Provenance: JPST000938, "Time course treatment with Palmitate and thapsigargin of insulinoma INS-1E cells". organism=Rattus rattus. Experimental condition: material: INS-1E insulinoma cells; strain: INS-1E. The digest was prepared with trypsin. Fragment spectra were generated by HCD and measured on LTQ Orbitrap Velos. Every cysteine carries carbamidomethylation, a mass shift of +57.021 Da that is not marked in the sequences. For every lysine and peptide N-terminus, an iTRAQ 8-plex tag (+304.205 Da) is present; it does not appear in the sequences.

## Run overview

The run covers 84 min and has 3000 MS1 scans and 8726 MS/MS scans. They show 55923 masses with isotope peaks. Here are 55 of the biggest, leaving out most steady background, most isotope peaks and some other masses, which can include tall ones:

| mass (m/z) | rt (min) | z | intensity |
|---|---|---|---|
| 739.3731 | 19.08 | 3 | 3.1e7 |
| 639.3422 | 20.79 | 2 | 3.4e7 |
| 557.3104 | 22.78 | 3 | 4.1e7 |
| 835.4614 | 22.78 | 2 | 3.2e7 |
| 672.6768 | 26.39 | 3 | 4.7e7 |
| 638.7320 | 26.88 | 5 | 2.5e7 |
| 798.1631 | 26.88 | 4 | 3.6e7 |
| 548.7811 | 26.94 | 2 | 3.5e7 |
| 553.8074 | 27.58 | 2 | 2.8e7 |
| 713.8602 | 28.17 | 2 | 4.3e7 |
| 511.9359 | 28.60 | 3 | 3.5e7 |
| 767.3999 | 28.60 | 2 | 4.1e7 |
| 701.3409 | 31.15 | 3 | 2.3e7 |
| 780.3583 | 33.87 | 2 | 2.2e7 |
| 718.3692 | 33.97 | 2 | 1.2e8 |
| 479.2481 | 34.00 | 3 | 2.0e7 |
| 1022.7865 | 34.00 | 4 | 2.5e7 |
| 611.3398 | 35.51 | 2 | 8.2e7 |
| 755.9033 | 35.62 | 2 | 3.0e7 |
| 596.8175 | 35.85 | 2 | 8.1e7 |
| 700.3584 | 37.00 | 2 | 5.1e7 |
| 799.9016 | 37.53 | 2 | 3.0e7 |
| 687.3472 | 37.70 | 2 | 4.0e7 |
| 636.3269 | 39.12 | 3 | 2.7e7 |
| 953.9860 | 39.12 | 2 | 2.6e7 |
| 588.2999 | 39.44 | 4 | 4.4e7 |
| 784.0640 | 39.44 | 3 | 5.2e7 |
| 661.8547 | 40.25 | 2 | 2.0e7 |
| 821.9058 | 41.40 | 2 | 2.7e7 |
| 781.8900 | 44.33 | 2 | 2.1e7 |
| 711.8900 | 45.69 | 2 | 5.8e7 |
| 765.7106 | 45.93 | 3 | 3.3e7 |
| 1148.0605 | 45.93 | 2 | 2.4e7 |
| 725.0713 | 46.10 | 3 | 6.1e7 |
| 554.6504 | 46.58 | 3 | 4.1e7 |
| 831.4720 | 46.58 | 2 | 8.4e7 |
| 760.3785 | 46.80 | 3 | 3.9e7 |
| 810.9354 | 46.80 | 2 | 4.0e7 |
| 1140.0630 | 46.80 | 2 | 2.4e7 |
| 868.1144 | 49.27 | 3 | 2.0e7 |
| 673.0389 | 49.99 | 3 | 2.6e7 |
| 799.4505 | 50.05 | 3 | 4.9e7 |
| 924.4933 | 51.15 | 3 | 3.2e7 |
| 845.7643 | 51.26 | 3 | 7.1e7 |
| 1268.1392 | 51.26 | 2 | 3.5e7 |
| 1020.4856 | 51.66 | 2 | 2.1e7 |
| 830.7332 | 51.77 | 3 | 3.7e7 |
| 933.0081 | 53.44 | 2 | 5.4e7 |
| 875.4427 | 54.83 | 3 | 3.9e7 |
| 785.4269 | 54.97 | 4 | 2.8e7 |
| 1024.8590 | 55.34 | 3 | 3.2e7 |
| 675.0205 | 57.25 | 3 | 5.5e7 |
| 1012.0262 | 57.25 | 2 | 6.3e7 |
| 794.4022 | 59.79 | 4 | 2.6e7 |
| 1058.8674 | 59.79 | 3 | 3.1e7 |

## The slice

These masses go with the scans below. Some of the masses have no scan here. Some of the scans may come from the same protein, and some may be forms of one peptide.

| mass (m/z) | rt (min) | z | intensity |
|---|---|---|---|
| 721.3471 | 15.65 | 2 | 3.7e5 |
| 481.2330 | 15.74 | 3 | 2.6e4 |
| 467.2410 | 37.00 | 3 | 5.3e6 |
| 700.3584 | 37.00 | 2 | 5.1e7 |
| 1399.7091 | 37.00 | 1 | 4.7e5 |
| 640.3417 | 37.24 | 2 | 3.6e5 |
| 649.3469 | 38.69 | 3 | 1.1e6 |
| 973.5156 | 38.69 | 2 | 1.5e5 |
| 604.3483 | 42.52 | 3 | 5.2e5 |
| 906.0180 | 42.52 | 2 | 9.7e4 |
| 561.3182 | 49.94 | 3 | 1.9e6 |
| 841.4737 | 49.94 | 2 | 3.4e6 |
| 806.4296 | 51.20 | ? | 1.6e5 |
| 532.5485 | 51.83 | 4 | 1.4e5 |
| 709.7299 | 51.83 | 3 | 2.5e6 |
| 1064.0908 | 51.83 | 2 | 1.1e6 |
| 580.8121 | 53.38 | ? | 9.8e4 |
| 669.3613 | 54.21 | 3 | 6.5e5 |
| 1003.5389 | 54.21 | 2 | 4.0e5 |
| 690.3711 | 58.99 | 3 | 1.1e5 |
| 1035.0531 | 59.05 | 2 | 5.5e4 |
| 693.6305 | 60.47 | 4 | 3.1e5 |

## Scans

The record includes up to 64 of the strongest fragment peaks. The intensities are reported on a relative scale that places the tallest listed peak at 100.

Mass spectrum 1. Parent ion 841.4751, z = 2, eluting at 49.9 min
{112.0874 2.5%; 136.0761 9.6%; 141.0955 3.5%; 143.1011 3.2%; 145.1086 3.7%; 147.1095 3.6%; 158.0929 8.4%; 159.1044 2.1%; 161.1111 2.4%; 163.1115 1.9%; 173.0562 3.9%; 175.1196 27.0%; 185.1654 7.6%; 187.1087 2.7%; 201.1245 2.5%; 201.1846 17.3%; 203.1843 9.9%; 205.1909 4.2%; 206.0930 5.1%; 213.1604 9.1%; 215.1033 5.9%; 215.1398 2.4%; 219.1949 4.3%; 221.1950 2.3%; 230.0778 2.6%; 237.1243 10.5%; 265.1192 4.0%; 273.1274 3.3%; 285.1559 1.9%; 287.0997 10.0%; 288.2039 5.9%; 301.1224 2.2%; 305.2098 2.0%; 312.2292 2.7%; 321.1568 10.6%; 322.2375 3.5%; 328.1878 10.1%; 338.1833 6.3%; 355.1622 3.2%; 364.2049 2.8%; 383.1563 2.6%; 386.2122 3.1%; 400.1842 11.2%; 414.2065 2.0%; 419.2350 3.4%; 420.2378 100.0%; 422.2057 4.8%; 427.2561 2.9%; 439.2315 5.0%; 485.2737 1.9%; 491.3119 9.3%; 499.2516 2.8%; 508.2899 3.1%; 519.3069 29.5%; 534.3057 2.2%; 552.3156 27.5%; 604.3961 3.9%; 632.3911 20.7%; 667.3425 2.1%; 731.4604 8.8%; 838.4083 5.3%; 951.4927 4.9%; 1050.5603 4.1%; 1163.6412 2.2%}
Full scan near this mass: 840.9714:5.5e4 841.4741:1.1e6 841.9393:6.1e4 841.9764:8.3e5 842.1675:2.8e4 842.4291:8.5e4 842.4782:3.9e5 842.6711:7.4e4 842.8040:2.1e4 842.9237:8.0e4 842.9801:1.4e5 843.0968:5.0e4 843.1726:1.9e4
Rank 1: DVIVIGNDITYR
Confidence in the match: high
Next best: -
Peak identities:
175.1196	y1 +R
338.1833	y2 +Y
439.2315	y3 +T
552.3156	y4 +I
667.3425	y5 +D
838.4083	y7 +GN
951.4927	y8 +I
1050.5603	y9 +V
1163.6412	y10 +I
420.2378	b1 +D
519.3069	b2 +V
632.3911	b3 +I
731.4604	b4 +V
158.0929	y1-NH3
321.1568	y2-NH3
422.2057	y3-NH3
534.3057	y4-H2O
491.3119	a2
604.3961	a3
185.1654	int(VI-CO)
213.1604	int(VI)
215.1398	int(IT)
230.0778	int(ND)
237.1243	int(TY-CO)
265.1192	int(TY)
285.1559	int(IGN)
287.0997	int(GND)
312.2292	int(VIV)
400.1842	int(IGND)
112.0874	immonium R-NH3
136.0761	immonium Y
305.2098	whole tag

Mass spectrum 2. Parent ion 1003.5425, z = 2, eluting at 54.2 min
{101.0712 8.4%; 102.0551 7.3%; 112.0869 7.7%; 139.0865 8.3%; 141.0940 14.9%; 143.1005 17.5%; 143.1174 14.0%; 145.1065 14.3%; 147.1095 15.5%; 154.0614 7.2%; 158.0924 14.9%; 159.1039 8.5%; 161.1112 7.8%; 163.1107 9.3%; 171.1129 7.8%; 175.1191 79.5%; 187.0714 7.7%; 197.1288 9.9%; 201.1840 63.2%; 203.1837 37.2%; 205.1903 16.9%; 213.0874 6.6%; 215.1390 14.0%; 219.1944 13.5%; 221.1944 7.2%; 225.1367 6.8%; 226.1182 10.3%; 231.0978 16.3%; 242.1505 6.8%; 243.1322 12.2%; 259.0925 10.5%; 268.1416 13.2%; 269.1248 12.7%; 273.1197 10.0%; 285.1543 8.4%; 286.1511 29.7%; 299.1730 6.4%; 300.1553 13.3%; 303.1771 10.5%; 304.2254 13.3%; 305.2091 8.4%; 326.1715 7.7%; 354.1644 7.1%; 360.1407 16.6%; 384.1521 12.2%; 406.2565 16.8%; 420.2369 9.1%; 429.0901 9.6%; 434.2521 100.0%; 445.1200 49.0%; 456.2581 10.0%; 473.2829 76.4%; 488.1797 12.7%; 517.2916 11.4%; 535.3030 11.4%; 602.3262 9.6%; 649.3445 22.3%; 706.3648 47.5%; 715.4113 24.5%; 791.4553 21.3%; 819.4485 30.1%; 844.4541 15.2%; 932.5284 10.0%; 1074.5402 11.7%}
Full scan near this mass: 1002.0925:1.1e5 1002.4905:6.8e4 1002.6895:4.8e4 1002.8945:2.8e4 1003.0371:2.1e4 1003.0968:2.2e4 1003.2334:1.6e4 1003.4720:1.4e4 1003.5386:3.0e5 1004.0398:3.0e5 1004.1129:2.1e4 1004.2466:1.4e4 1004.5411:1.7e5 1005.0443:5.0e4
Rank 1: ETNGLLTEELEGLQR
Confidence in the match: high
Next best: -
Peak identities:
175.1191	y1 +R
303.1771	y2 +Q
473.2829	y4 +GL
602.3262	y5 +E
715.4113	y6 +L
844.4541	y7 +E
1074.5402	y9 +TE
434.2521	b1 +E
535.3030	b2 +T
649.3445	b3 +N
706.3648	b4 +G
819.4485	b5 +L
932.5284	b6 +L
158.0924	y1-NH3
286.1511	y2-NH3
456.2581	y4-NH3
517.2916	b2-H2O
406.2565	a1
791.4553	a5
143.1174	int(GL-CO)
171.1129	int(GL)
187.0714	int(EG)
197.1288	int(LT-H2O)
213.0874	int(TE-H2O)
215.1390	int(LT)
231.0978	int(TE)
242.1505	int(LQ)
243.1322	int(EL)
259.0925	int(EE)
273.1197	int(TNG)
285.1543	int(NGL)
299.1730	int(GLQ)
300.1553	int(LEG)
360.1407	int(TEE)
101.0712	immonium Q
102.0551	immonium E
112.0869	immonium R-NH3
305.2091	whole tag

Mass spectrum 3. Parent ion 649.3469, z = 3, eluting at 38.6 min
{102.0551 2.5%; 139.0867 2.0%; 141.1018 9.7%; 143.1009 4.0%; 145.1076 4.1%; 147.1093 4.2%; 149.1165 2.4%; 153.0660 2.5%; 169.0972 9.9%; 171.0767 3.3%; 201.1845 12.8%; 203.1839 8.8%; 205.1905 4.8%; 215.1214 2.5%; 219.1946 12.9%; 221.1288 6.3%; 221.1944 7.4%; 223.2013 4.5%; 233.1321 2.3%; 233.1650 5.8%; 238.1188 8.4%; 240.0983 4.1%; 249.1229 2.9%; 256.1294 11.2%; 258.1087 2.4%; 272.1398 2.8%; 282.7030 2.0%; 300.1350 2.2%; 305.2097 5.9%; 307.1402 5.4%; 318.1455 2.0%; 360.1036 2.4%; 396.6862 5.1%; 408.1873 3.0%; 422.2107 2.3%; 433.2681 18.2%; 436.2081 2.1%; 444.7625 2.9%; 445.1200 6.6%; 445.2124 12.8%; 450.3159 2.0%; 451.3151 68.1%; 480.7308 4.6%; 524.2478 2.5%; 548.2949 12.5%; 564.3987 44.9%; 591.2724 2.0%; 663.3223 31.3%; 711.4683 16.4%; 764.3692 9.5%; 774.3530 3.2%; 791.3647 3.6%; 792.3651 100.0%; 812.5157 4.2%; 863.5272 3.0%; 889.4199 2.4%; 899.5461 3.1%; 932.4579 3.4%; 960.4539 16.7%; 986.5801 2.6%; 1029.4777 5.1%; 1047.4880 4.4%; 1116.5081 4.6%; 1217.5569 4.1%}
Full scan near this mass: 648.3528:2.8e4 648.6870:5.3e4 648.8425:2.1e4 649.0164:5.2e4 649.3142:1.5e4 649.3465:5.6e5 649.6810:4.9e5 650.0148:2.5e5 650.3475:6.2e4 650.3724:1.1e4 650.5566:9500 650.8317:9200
Rank 1: QDDEPASSTFIK
Confidence in the match: high
Next best: -
Peak identities:
451.3151	y1 +K
564.3987	y2 +I
282.7030	y2^2
711.4683	y3 +F
812.5157	y4 +T
899.5461	y5 +S
986.5801	y6 +S
433.2681	b1 +Q
548.2949	b2 +D
663.3223	b3 +D
792.3651	b4 +E
889.4199	b5 +P
960.4539	b6 +A
1047.4880	b7 +S
774.3530	b4-H2O
1029.4777	b7-H2O
1116.5081	b8-H2O
1217.5569	b9-H2O
764.3692	a4
932.4579	a6
141.1018	int(PA-CO)
169.0972	int(PA)
221.1288	int(TF-CO)
238.1188	int(PAS-H2O)
249.1229	int(TF)
256.1294	int(PAS)
360.1036	int(DDE)
591.2724	int(PASSTF)
102.0551	immonium E
305.2097	whole tag

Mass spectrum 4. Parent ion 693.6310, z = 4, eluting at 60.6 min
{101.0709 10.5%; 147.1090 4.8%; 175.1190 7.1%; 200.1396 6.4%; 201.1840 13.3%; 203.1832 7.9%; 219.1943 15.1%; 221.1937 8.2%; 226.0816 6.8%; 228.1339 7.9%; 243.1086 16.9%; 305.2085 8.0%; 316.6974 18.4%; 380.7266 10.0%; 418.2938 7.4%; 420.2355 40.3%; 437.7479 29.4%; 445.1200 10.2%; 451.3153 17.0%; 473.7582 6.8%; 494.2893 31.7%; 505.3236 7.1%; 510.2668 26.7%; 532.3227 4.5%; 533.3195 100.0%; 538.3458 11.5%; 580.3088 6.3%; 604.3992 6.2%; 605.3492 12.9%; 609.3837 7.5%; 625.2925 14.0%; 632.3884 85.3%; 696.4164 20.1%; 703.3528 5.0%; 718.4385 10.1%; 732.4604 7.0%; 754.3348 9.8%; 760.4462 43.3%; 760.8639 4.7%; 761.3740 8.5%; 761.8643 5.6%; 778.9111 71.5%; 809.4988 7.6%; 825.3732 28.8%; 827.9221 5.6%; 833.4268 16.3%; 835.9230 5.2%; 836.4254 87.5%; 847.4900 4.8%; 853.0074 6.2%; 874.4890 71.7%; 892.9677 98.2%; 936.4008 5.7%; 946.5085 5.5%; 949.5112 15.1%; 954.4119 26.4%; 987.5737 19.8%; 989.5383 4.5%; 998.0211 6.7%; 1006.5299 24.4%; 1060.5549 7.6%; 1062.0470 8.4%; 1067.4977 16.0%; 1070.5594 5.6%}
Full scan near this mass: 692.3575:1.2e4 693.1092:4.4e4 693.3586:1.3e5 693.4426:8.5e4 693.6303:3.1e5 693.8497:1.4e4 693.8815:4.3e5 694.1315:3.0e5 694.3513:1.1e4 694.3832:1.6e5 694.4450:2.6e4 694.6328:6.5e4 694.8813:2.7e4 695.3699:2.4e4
Rank 1: DLVQNLLDGKIEAEDFTSR
Confidence in the match: high
Next best: -
Peak identities:
175.1190	y1 +R
510.2668	y4 +FTS
625.2925	y5 +D
754.3348	y6 +E
825.3732	y7 +A
954.4119	y8 +E
1067.4977	y9 +I
778.9111	y11^2 +GK
836.4254	y12^2 +D
892.9677	y13^2 +L
949.5112	y14^2 +L
1006.5299	y15^2 +N
1070.5594	y16^2 +Q
420.2355	b1 +D
533.3195	b2 +L
632.3884	b3 +V
760.4462	b4 +Q
874.4890	b5 +N
987.5737	b6 +L
853.0074	b10^2
936.4008	y8-H2O
998.0211	y15-NH3^2
1062.0470	y16-NH3^2
505.3236	a2
604.3992	a3
732.4604	a4
200.1396	int(VQ-CO)
228.1339	int(VQ)
243.1086	int(QN)
605.3492	int(DGK)
718.4385	int(LDGK)
101.0709	immonium Q
305.2085	whole tag

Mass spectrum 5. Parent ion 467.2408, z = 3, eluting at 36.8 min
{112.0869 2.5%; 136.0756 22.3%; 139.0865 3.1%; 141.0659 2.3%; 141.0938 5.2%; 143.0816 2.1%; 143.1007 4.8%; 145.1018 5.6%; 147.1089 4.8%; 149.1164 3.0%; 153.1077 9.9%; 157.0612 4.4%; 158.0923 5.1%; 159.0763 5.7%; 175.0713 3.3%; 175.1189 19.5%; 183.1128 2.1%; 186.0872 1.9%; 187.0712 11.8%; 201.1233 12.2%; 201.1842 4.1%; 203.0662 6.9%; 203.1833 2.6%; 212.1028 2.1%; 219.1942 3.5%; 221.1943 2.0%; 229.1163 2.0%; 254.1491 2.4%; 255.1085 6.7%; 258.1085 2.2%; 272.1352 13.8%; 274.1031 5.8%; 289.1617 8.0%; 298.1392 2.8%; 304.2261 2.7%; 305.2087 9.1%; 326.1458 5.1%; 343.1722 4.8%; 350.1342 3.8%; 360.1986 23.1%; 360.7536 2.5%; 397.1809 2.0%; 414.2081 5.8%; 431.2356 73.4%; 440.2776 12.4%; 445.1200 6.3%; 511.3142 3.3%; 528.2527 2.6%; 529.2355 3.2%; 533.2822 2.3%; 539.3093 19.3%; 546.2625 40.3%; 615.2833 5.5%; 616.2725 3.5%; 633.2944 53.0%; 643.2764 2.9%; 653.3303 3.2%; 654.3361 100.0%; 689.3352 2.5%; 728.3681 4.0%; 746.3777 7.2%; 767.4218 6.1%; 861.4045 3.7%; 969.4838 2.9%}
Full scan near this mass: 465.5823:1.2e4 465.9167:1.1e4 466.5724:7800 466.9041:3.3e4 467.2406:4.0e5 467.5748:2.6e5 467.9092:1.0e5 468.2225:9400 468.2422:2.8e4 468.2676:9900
Rank 1: YADLSDAANR
Confidence in the match: high
Next best: -
Peak identities:
175.1189	y1 +R
289.1617	y2 +N
360.1986	y3 +A
431.2356	y4 +A
546.2625	y5 +D
633.2944	y6 +S
746.3777	y7 +L
861.4045	y8 +D
539.3093	b2 +YA
654.3361	b3 +D
767.4218	b4 +L
969.4838	b6 +SD
158.0923	y1-NH3
272.1352	y2-NH3
343.1722	y3-NH3
414.2081	y4-NH3
528.2527	y5-H2O
529.2355	y5-NH3
615.2833	y6-H2O
616.2725	y6-NH3
728.3681	y7-H2O
440.2776	a1
511.3142	a2
143.0816	int(AA)
159.0763	int(AD-CO)
175.0713	int(SD-CO)
183.1128	int(LS-H2O)
186.0872	int(AN)
187.0712	int(AD)
201.1233	int(LS)
203.0662	int(SD)
229.1163	int(DL)
258.1085	int(DAA)
274.1031	int(SDA)
112.0869	immonium R-NH3
136.0756	immonium Y
305.2087	whole tag

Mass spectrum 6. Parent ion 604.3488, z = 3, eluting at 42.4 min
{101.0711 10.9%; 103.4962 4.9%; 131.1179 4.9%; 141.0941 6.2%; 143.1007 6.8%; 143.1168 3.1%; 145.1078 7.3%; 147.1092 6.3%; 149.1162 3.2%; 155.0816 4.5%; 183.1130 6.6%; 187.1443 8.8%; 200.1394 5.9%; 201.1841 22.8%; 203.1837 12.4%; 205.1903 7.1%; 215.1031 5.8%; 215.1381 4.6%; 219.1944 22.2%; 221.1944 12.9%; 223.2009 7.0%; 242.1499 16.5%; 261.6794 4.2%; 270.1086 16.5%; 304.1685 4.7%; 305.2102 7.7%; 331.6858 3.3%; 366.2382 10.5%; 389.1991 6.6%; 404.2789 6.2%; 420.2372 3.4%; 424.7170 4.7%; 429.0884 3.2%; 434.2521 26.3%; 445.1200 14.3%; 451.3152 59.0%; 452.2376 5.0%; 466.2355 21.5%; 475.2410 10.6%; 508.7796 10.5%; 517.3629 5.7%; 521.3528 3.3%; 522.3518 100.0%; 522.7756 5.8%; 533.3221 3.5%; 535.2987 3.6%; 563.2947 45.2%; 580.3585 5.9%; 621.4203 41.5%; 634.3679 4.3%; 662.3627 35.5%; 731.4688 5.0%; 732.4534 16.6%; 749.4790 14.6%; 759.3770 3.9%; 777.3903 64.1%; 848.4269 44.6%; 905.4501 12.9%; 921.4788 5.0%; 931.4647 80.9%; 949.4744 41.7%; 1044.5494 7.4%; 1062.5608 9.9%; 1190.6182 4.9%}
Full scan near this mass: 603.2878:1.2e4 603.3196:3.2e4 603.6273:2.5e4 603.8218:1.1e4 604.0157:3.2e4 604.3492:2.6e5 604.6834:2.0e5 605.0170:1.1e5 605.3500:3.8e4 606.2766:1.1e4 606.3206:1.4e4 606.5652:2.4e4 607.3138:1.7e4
Rank 1: EEVDATLQVAK
Confidence in the match: high
Next best: -
Peak identities:
451.3152	y1 +K
522.3518	y2 +A
261.6794	y2^2
621.4203	y3 +V
749.4790	y4 +Q
434.2521	b1 +E
563.2947	b2 +E
662.3627	b3 +V
777.3903	b4 +D
848.4269	b5 +A
949.4744	b6 +T
1062.5608	b7 +L
1190.6182	b8 +Q
731.4688	y4-H2O
732.4534	y4-NH3
759.3770	b4-H2O
931.4647	b6-H2O
1044.5494	b7-H2O
535.2987	a2
634.3679	a3
921.4788	a6
187.1443	int(TL-CO)
215.1031	int(VD)
215.1381	int(TL)
242.1499	int(LQ)
101.0711	immonium Q
305.2102	whole tag

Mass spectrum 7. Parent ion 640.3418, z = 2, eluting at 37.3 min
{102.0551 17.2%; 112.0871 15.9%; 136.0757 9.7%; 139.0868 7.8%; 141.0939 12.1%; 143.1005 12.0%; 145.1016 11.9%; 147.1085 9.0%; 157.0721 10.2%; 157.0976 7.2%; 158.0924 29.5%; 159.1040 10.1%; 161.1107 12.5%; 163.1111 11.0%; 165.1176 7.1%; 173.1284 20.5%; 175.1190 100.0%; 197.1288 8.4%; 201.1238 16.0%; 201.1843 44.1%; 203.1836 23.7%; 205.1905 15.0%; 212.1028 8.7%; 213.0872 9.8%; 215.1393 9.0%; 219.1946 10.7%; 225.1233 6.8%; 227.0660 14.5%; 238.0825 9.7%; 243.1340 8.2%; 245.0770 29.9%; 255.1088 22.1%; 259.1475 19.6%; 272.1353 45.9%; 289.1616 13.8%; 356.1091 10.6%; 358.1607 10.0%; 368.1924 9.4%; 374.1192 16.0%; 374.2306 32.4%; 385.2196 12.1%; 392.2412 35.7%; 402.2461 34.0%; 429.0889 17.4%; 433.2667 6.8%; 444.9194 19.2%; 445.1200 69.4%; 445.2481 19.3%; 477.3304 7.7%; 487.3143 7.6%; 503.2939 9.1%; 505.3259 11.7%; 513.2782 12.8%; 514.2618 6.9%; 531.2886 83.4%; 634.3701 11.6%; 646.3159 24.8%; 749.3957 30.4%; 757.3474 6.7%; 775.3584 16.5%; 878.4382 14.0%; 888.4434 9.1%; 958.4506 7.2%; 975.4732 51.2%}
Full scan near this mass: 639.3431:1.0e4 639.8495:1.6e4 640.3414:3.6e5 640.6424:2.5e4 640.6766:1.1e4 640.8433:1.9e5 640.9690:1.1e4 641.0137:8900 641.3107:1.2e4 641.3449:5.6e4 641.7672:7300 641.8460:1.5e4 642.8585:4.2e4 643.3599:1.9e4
Rank 1: SIEDELNR
Confidence in the match: medium
Next best: SLEDEINR, very low
Peak identities for the first candidate:
175.1190	y1 +R
289.1616	y2 +N
402.2461	y3 +L
531.2886	y4 +E
646.3159	y5 +D
775.3584	y6 +E
888.4434	y7 +I
392.2412	b1 +S
505.3259	b2 +I
634.3701	b3 +E
749.3957	b4 +D
878.4382	b5 +E
158.0924	y1-NH3
272.1353	y2-NH3
385.2196	y3-NH3
513.2782	y4-H2O
514.2618	y4-NH3
757.3474	y6-H2O
487.3143	b2-H2O
477.3304	a2
215.1393	int(IE-CO)
225.1233	int(IE-H2O)
227.0660	int(ED-H2O)
243.1340	int(IE)
245.0770	int(ED)
356.1091	int(EDE-H2O)
358.1607	int(IED)
374.1192	int(EDE)
102.0551	immonium E
112.0871	immonium R-NH3

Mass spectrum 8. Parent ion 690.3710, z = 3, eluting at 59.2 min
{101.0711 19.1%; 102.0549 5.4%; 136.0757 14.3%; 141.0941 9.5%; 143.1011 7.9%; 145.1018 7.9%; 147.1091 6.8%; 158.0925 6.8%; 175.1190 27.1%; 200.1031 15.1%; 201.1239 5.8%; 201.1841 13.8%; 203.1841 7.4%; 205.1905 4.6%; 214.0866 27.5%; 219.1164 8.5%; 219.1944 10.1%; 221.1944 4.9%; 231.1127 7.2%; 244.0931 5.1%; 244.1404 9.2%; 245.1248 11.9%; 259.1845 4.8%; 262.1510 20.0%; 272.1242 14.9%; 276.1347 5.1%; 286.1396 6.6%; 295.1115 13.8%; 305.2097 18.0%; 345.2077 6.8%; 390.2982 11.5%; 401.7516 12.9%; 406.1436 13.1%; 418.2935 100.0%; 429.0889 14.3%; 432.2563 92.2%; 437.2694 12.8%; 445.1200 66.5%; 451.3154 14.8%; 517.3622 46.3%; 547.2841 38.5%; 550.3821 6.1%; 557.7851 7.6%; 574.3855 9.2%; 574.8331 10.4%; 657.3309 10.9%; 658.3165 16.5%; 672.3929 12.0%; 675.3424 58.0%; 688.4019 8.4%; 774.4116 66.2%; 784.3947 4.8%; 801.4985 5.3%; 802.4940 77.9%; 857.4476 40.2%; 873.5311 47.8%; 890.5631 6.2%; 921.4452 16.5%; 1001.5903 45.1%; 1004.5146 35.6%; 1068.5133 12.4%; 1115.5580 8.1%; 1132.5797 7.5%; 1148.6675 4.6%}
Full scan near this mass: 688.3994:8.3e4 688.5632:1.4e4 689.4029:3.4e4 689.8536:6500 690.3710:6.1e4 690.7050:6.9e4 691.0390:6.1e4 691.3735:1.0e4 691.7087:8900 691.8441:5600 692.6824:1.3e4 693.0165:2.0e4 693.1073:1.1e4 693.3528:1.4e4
Rank 1: IVGDLAQFM[Oxidation]VQN[Deamidated]GLSR
Confidence in the match: high
Next best: -
Peak identities:
175.1190	y1 +R
262.1510	y2 +S
432.2563	y4 +GL
547.2841	y5 +N[Deamidated]
675.3424	y6 +Q
774.4116	y7 +V
921.4452	y8 +M[Oxidation]
1068.5133	y9 +F
418.2935	b1 +I
517.3622	b2 +V
574.3855	b3 +G
802.4940	b5 +DL
873.5311	b6 +A
1001.5903	b7 +Q
1148.6675	b8 +F
158.0925	y1-NH3
244.1404	y2-H2O
245.1248	y2-NH3
657.3309	y6-H2O
658.3165	y6-NH3
857.4476	y8-CH4SO
1004.5146	y9-CH4SO
1132.5797	y10-CH4SO
390.2982	a1
200.1031	int(AQ)
201.1239	int(LS)
244.0931	int(QN[Deamidated])
272.1242	int(VGD)
276.1347	int(QF)
286.1396	int(GDL)
295.1115	int(FM[Oxidation])
101.0711	immonium Q
305.2097	whole tag

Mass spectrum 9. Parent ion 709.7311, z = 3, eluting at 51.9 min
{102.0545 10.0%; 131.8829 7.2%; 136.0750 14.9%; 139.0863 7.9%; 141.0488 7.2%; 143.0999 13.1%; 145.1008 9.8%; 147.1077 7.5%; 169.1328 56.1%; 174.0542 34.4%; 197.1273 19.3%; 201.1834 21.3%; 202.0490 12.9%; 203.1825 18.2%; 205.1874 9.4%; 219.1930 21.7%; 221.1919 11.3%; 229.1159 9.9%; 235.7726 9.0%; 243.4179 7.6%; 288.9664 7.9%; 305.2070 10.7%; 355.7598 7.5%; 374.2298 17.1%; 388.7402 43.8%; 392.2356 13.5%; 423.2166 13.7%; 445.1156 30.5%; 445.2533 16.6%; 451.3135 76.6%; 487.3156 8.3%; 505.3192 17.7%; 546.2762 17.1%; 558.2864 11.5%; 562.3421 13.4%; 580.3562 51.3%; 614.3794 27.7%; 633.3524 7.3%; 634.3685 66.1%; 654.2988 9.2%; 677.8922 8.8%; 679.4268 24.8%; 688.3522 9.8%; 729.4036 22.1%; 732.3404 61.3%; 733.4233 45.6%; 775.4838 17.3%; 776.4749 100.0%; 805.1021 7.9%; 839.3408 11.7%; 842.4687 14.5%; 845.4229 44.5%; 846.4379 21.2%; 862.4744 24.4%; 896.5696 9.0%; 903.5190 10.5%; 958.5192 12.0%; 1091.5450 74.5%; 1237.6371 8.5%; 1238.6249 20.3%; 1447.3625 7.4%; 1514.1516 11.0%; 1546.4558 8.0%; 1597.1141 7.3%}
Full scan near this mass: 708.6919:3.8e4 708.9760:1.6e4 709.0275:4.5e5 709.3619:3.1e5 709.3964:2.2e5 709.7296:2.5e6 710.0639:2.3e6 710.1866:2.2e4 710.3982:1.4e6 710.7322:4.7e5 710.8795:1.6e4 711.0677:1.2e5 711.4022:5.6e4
Rank 1: SIEVENDFLPVEK
Confidence in the match: high
Next best: -
Peak identities:
451.3135	y1 +K
580.3562	y2 +E
679.4268	y3 +V
776.4749	y4 +P
388.7402	y4^2
633.3524	y8^2
392.2356	b1 +S
505.3192	b2 +I
634.3685	b3 +E
733.4233	b4 +V
862.4744	b5 +E
1091.5450	b7 +ND
1238.6249	b8 +F
562.3421	y2-H2O
487.3156	b2-H2O
958.5192	b6-H2O
169.1328	int(PV-CO)
197.1273	int(PV)
229.1159	int(EV)
102.0545	immonium E
305.2070	whole tag

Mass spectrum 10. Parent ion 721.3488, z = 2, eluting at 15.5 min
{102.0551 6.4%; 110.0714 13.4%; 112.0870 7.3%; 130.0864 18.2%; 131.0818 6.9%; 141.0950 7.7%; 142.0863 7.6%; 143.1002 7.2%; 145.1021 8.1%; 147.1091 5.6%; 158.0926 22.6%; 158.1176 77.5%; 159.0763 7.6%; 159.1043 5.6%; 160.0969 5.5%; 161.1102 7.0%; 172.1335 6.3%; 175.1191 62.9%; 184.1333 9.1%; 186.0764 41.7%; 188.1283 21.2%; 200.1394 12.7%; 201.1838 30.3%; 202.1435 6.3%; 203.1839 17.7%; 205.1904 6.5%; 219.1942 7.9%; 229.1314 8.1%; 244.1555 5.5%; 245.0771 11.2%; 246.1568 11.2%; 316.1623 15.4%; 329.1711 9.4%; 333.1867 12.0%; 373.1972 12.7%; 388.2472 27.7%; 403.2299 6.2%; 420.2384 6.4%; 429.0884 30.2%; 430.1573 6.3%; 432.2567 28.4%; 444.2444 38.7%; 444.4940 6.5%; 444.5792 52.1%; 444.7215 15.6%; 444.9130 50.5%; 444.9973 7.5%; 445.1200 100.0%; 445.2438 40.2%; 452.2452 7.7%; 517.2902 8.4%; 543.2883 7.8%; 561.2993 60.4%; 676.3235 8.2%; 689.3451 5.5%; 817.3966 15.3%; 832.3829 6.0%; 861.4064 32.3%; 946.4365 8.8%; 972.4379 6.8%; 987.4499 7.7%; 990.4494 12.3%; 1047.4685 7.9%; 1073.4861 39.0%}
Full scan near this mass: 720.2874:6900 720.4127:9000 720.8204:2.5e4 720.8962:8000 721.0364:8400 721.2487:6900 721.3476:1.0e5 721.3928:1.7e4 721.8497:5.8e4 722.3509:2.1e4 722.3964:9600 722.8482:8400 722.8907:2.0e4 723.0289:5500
Rank 1: M[Oxidation]EGQDEVSAR
Confidence in the match: high
Next best: -
Peak identities:
175.1191	y1 +R
246.1568	y2 +A
333.1867	y3 +S
432.2567	y4 +V
561.2993	y5 +E
676.3235	y6 +D
861.4064	y8 +GQ
990.4494	y9 +E
452.2452	b1 +M[Oxidation]
158.0926	y1-NH3
229.1314	y2-NH3
316.1623	y3-NH3
543.2883	y5-H2O
972.4379	y9-H2O
517.2902	b2-CH4SO
817.3966	b5-CH4SO
946.4365	b6-CH4SO
689.3451	p-CH4SO^2
430.1573	int(EGQD)
102.0551	immonium E
112.0870	immonium R-NH3

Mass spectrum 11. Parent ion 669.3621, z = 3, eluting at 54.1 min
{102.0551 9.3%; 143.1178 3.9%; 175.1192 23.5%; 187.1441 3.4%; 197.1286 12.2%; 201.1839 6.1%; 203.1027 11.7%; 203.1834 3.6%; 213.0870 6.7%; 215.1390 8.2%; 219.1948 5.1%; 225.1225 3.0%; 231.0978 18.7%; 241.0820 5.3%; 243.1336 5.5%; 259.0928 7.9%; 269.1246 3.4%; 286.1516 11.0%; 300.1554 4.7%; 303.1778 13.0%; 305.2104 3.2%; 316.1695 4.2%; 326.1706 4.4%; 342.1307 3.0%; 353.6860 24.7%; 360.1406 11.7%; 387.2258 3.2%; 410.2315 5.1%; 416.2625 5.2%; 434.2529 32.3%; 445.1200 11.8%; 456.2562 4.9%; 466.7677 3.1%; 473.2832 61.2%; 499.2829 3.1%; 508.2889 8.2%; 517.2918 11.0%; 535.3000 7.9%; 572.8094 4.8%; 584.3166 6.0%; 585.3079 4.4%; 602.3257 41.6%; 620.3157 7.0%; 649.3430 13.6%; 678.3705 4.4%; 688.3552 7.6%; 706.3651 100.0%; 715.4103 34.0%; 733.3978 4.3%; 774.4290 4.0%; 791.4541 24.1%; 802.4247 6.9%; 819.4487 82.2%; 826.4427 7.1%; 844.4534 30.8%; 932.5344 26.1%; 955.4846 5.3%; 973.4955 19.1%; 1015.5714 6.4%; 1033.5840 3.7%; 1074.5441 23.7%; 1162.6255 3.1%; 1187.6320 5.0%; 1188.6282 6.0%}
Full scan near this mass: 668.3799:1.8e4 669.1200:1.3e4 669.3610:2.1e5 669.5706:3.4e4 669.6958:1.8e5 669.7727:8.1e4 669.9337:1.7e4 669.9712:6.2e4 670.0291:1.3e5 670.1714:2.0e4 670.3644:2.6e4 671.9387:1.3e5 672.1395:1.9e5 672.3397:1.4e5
Same neutral mass as scan 2, in a different charge state and at about the same time. The peaks in common include scan 2's b6, y1, y2, y4, y5, y6, y7 and y9.
Rank 1: ETNGLLTEELEGLQR
Confidence in the match: high
Next best: -
Peak identities:
175.1192	y1 +R
303.1778	y2 +Q
416.2625	y3 +L
473.2832	y4 +G
602.3257	y5 +E
715.4103	y6 +L
844.4534	y7 +E
973.4955	y8 +E
1074.5441	y9 +T
1187.6320	y10 +L
434.2529	b1 +E
535.3000	b2 +T
649.3430	b3 +N
706.3651	b4 +G
819.4487	b5 +L
932.5344	b6 +L
1033.5840	b7 +T
1162.6255	b8 +E
286.1516	y2-NH3
456.2562	y4-NH3
584.3166	y5-H2O
826.4427	y7-H2O
955.4846	y8-H2O
517.2918	b2-H2O
688.3552	b4-H2O
802.4247	b5-NH3
1015.5714	b7-H2O
678.3705	a4
791.4541	a5
187.1441	int(LT-CO)
197.1286	int(LT-H2O)
203.1027	int(TE-CO)
213.0870	int(TE-H2O)
215.1390	int(LT)
225.1225	int(EL-H2O)
231.0978	int(TE)
241.0820	int(EE-H2O)
243.1336	int(EL)
259.0928	int(EE)
300.1554	int(LEG)
342.1307	int(TEE-H2O)
360.1406	int(TEE)
102.0551	immonium E
305.2104	whole tag
1188.6282	y10 iso1

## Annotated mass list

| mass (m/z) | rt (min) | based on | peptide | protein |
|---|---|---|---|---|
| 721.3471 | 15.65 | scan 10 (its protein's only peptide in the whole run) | M[Oxidation]EGQDEVSAR | Lmbr1 (rests on one peptide) |
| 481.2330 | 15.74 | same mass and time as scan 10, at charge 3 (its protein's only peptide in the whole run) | M[Oxidation]EGQDEVSAR | Lmbr1 (rests on one peptide) |
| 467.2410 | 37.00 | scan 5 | YADLSDAANR | Prph |
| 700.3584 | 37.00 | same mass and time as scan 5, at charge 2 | YADLSDAANR | Prph |
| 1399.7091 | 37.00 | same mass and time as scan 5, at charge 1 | YADLSDAANR | Prph |
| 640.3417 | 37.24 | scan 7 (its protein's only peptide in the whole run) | SIEDELNR (I or L uncertain) | Npc1 (rests on one peptide) |
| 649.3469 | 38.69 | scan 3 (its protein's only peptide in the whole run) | QDDEPASSTFIK | Mrps15 (rests on one peptide) |
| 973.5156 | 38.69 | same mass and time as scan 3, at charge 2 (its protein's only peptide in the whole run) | QDDEPASSTFIK | Mrps15 (rests on one peptide) |
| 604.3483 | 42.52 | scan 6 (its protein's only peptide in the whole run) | EEVDATLQVAK | Dscc1 (rests on one peptide) |
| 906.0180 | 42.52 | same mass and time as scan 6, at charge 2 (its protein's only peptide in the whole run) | EEVDATLQVAK | Dscc1 (rests on one peptide) |
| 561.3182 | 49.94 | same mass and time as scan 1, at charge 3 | DVIVIGNDITYR | Acaca |
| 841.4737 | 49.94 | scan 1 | DVIVIGNDITYR | Acaca |
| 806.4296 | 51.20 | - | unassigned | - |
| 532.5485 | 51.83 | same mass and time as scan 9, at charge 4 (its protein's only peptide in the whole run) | SIEVENDFLPVEK | Sh3kbp1 (rests on one peptide) |
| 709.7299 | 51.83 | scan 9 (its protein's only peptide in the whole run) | SIEVENDFLPVEK | Sh3kbp1 (rests on one peptide) |
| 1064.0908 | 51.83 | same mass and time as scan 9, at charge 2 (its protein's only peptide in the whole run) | SIEVENDFLPVEK | Sh3kbp1 (rests on one peptide) |
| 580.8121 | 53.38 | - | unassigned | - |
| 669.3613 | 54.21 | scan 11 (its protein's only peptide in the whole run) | ETNGLLTEELEGLQR | Mad1l1 (rests on one peptide) |
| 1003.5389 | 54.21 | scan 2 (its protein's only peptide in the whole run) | ETNGLLTEELEGLQR | Mad1l1 (rests on one peptide) |
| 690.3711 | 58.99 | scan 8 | IVGDLAQFM[Oxidation]VQN[Deamidated]GLSR | Pc |
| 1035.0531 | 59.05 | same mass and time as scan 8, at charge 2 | IVGDLAQFM[Oxidation]VQN[Deamidated]GLSR | Pc |
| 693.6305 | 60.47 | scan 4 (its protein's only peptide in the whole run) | DLVQNLLDGKIEAEDFTSR | Taf4 (rests on one peptide) |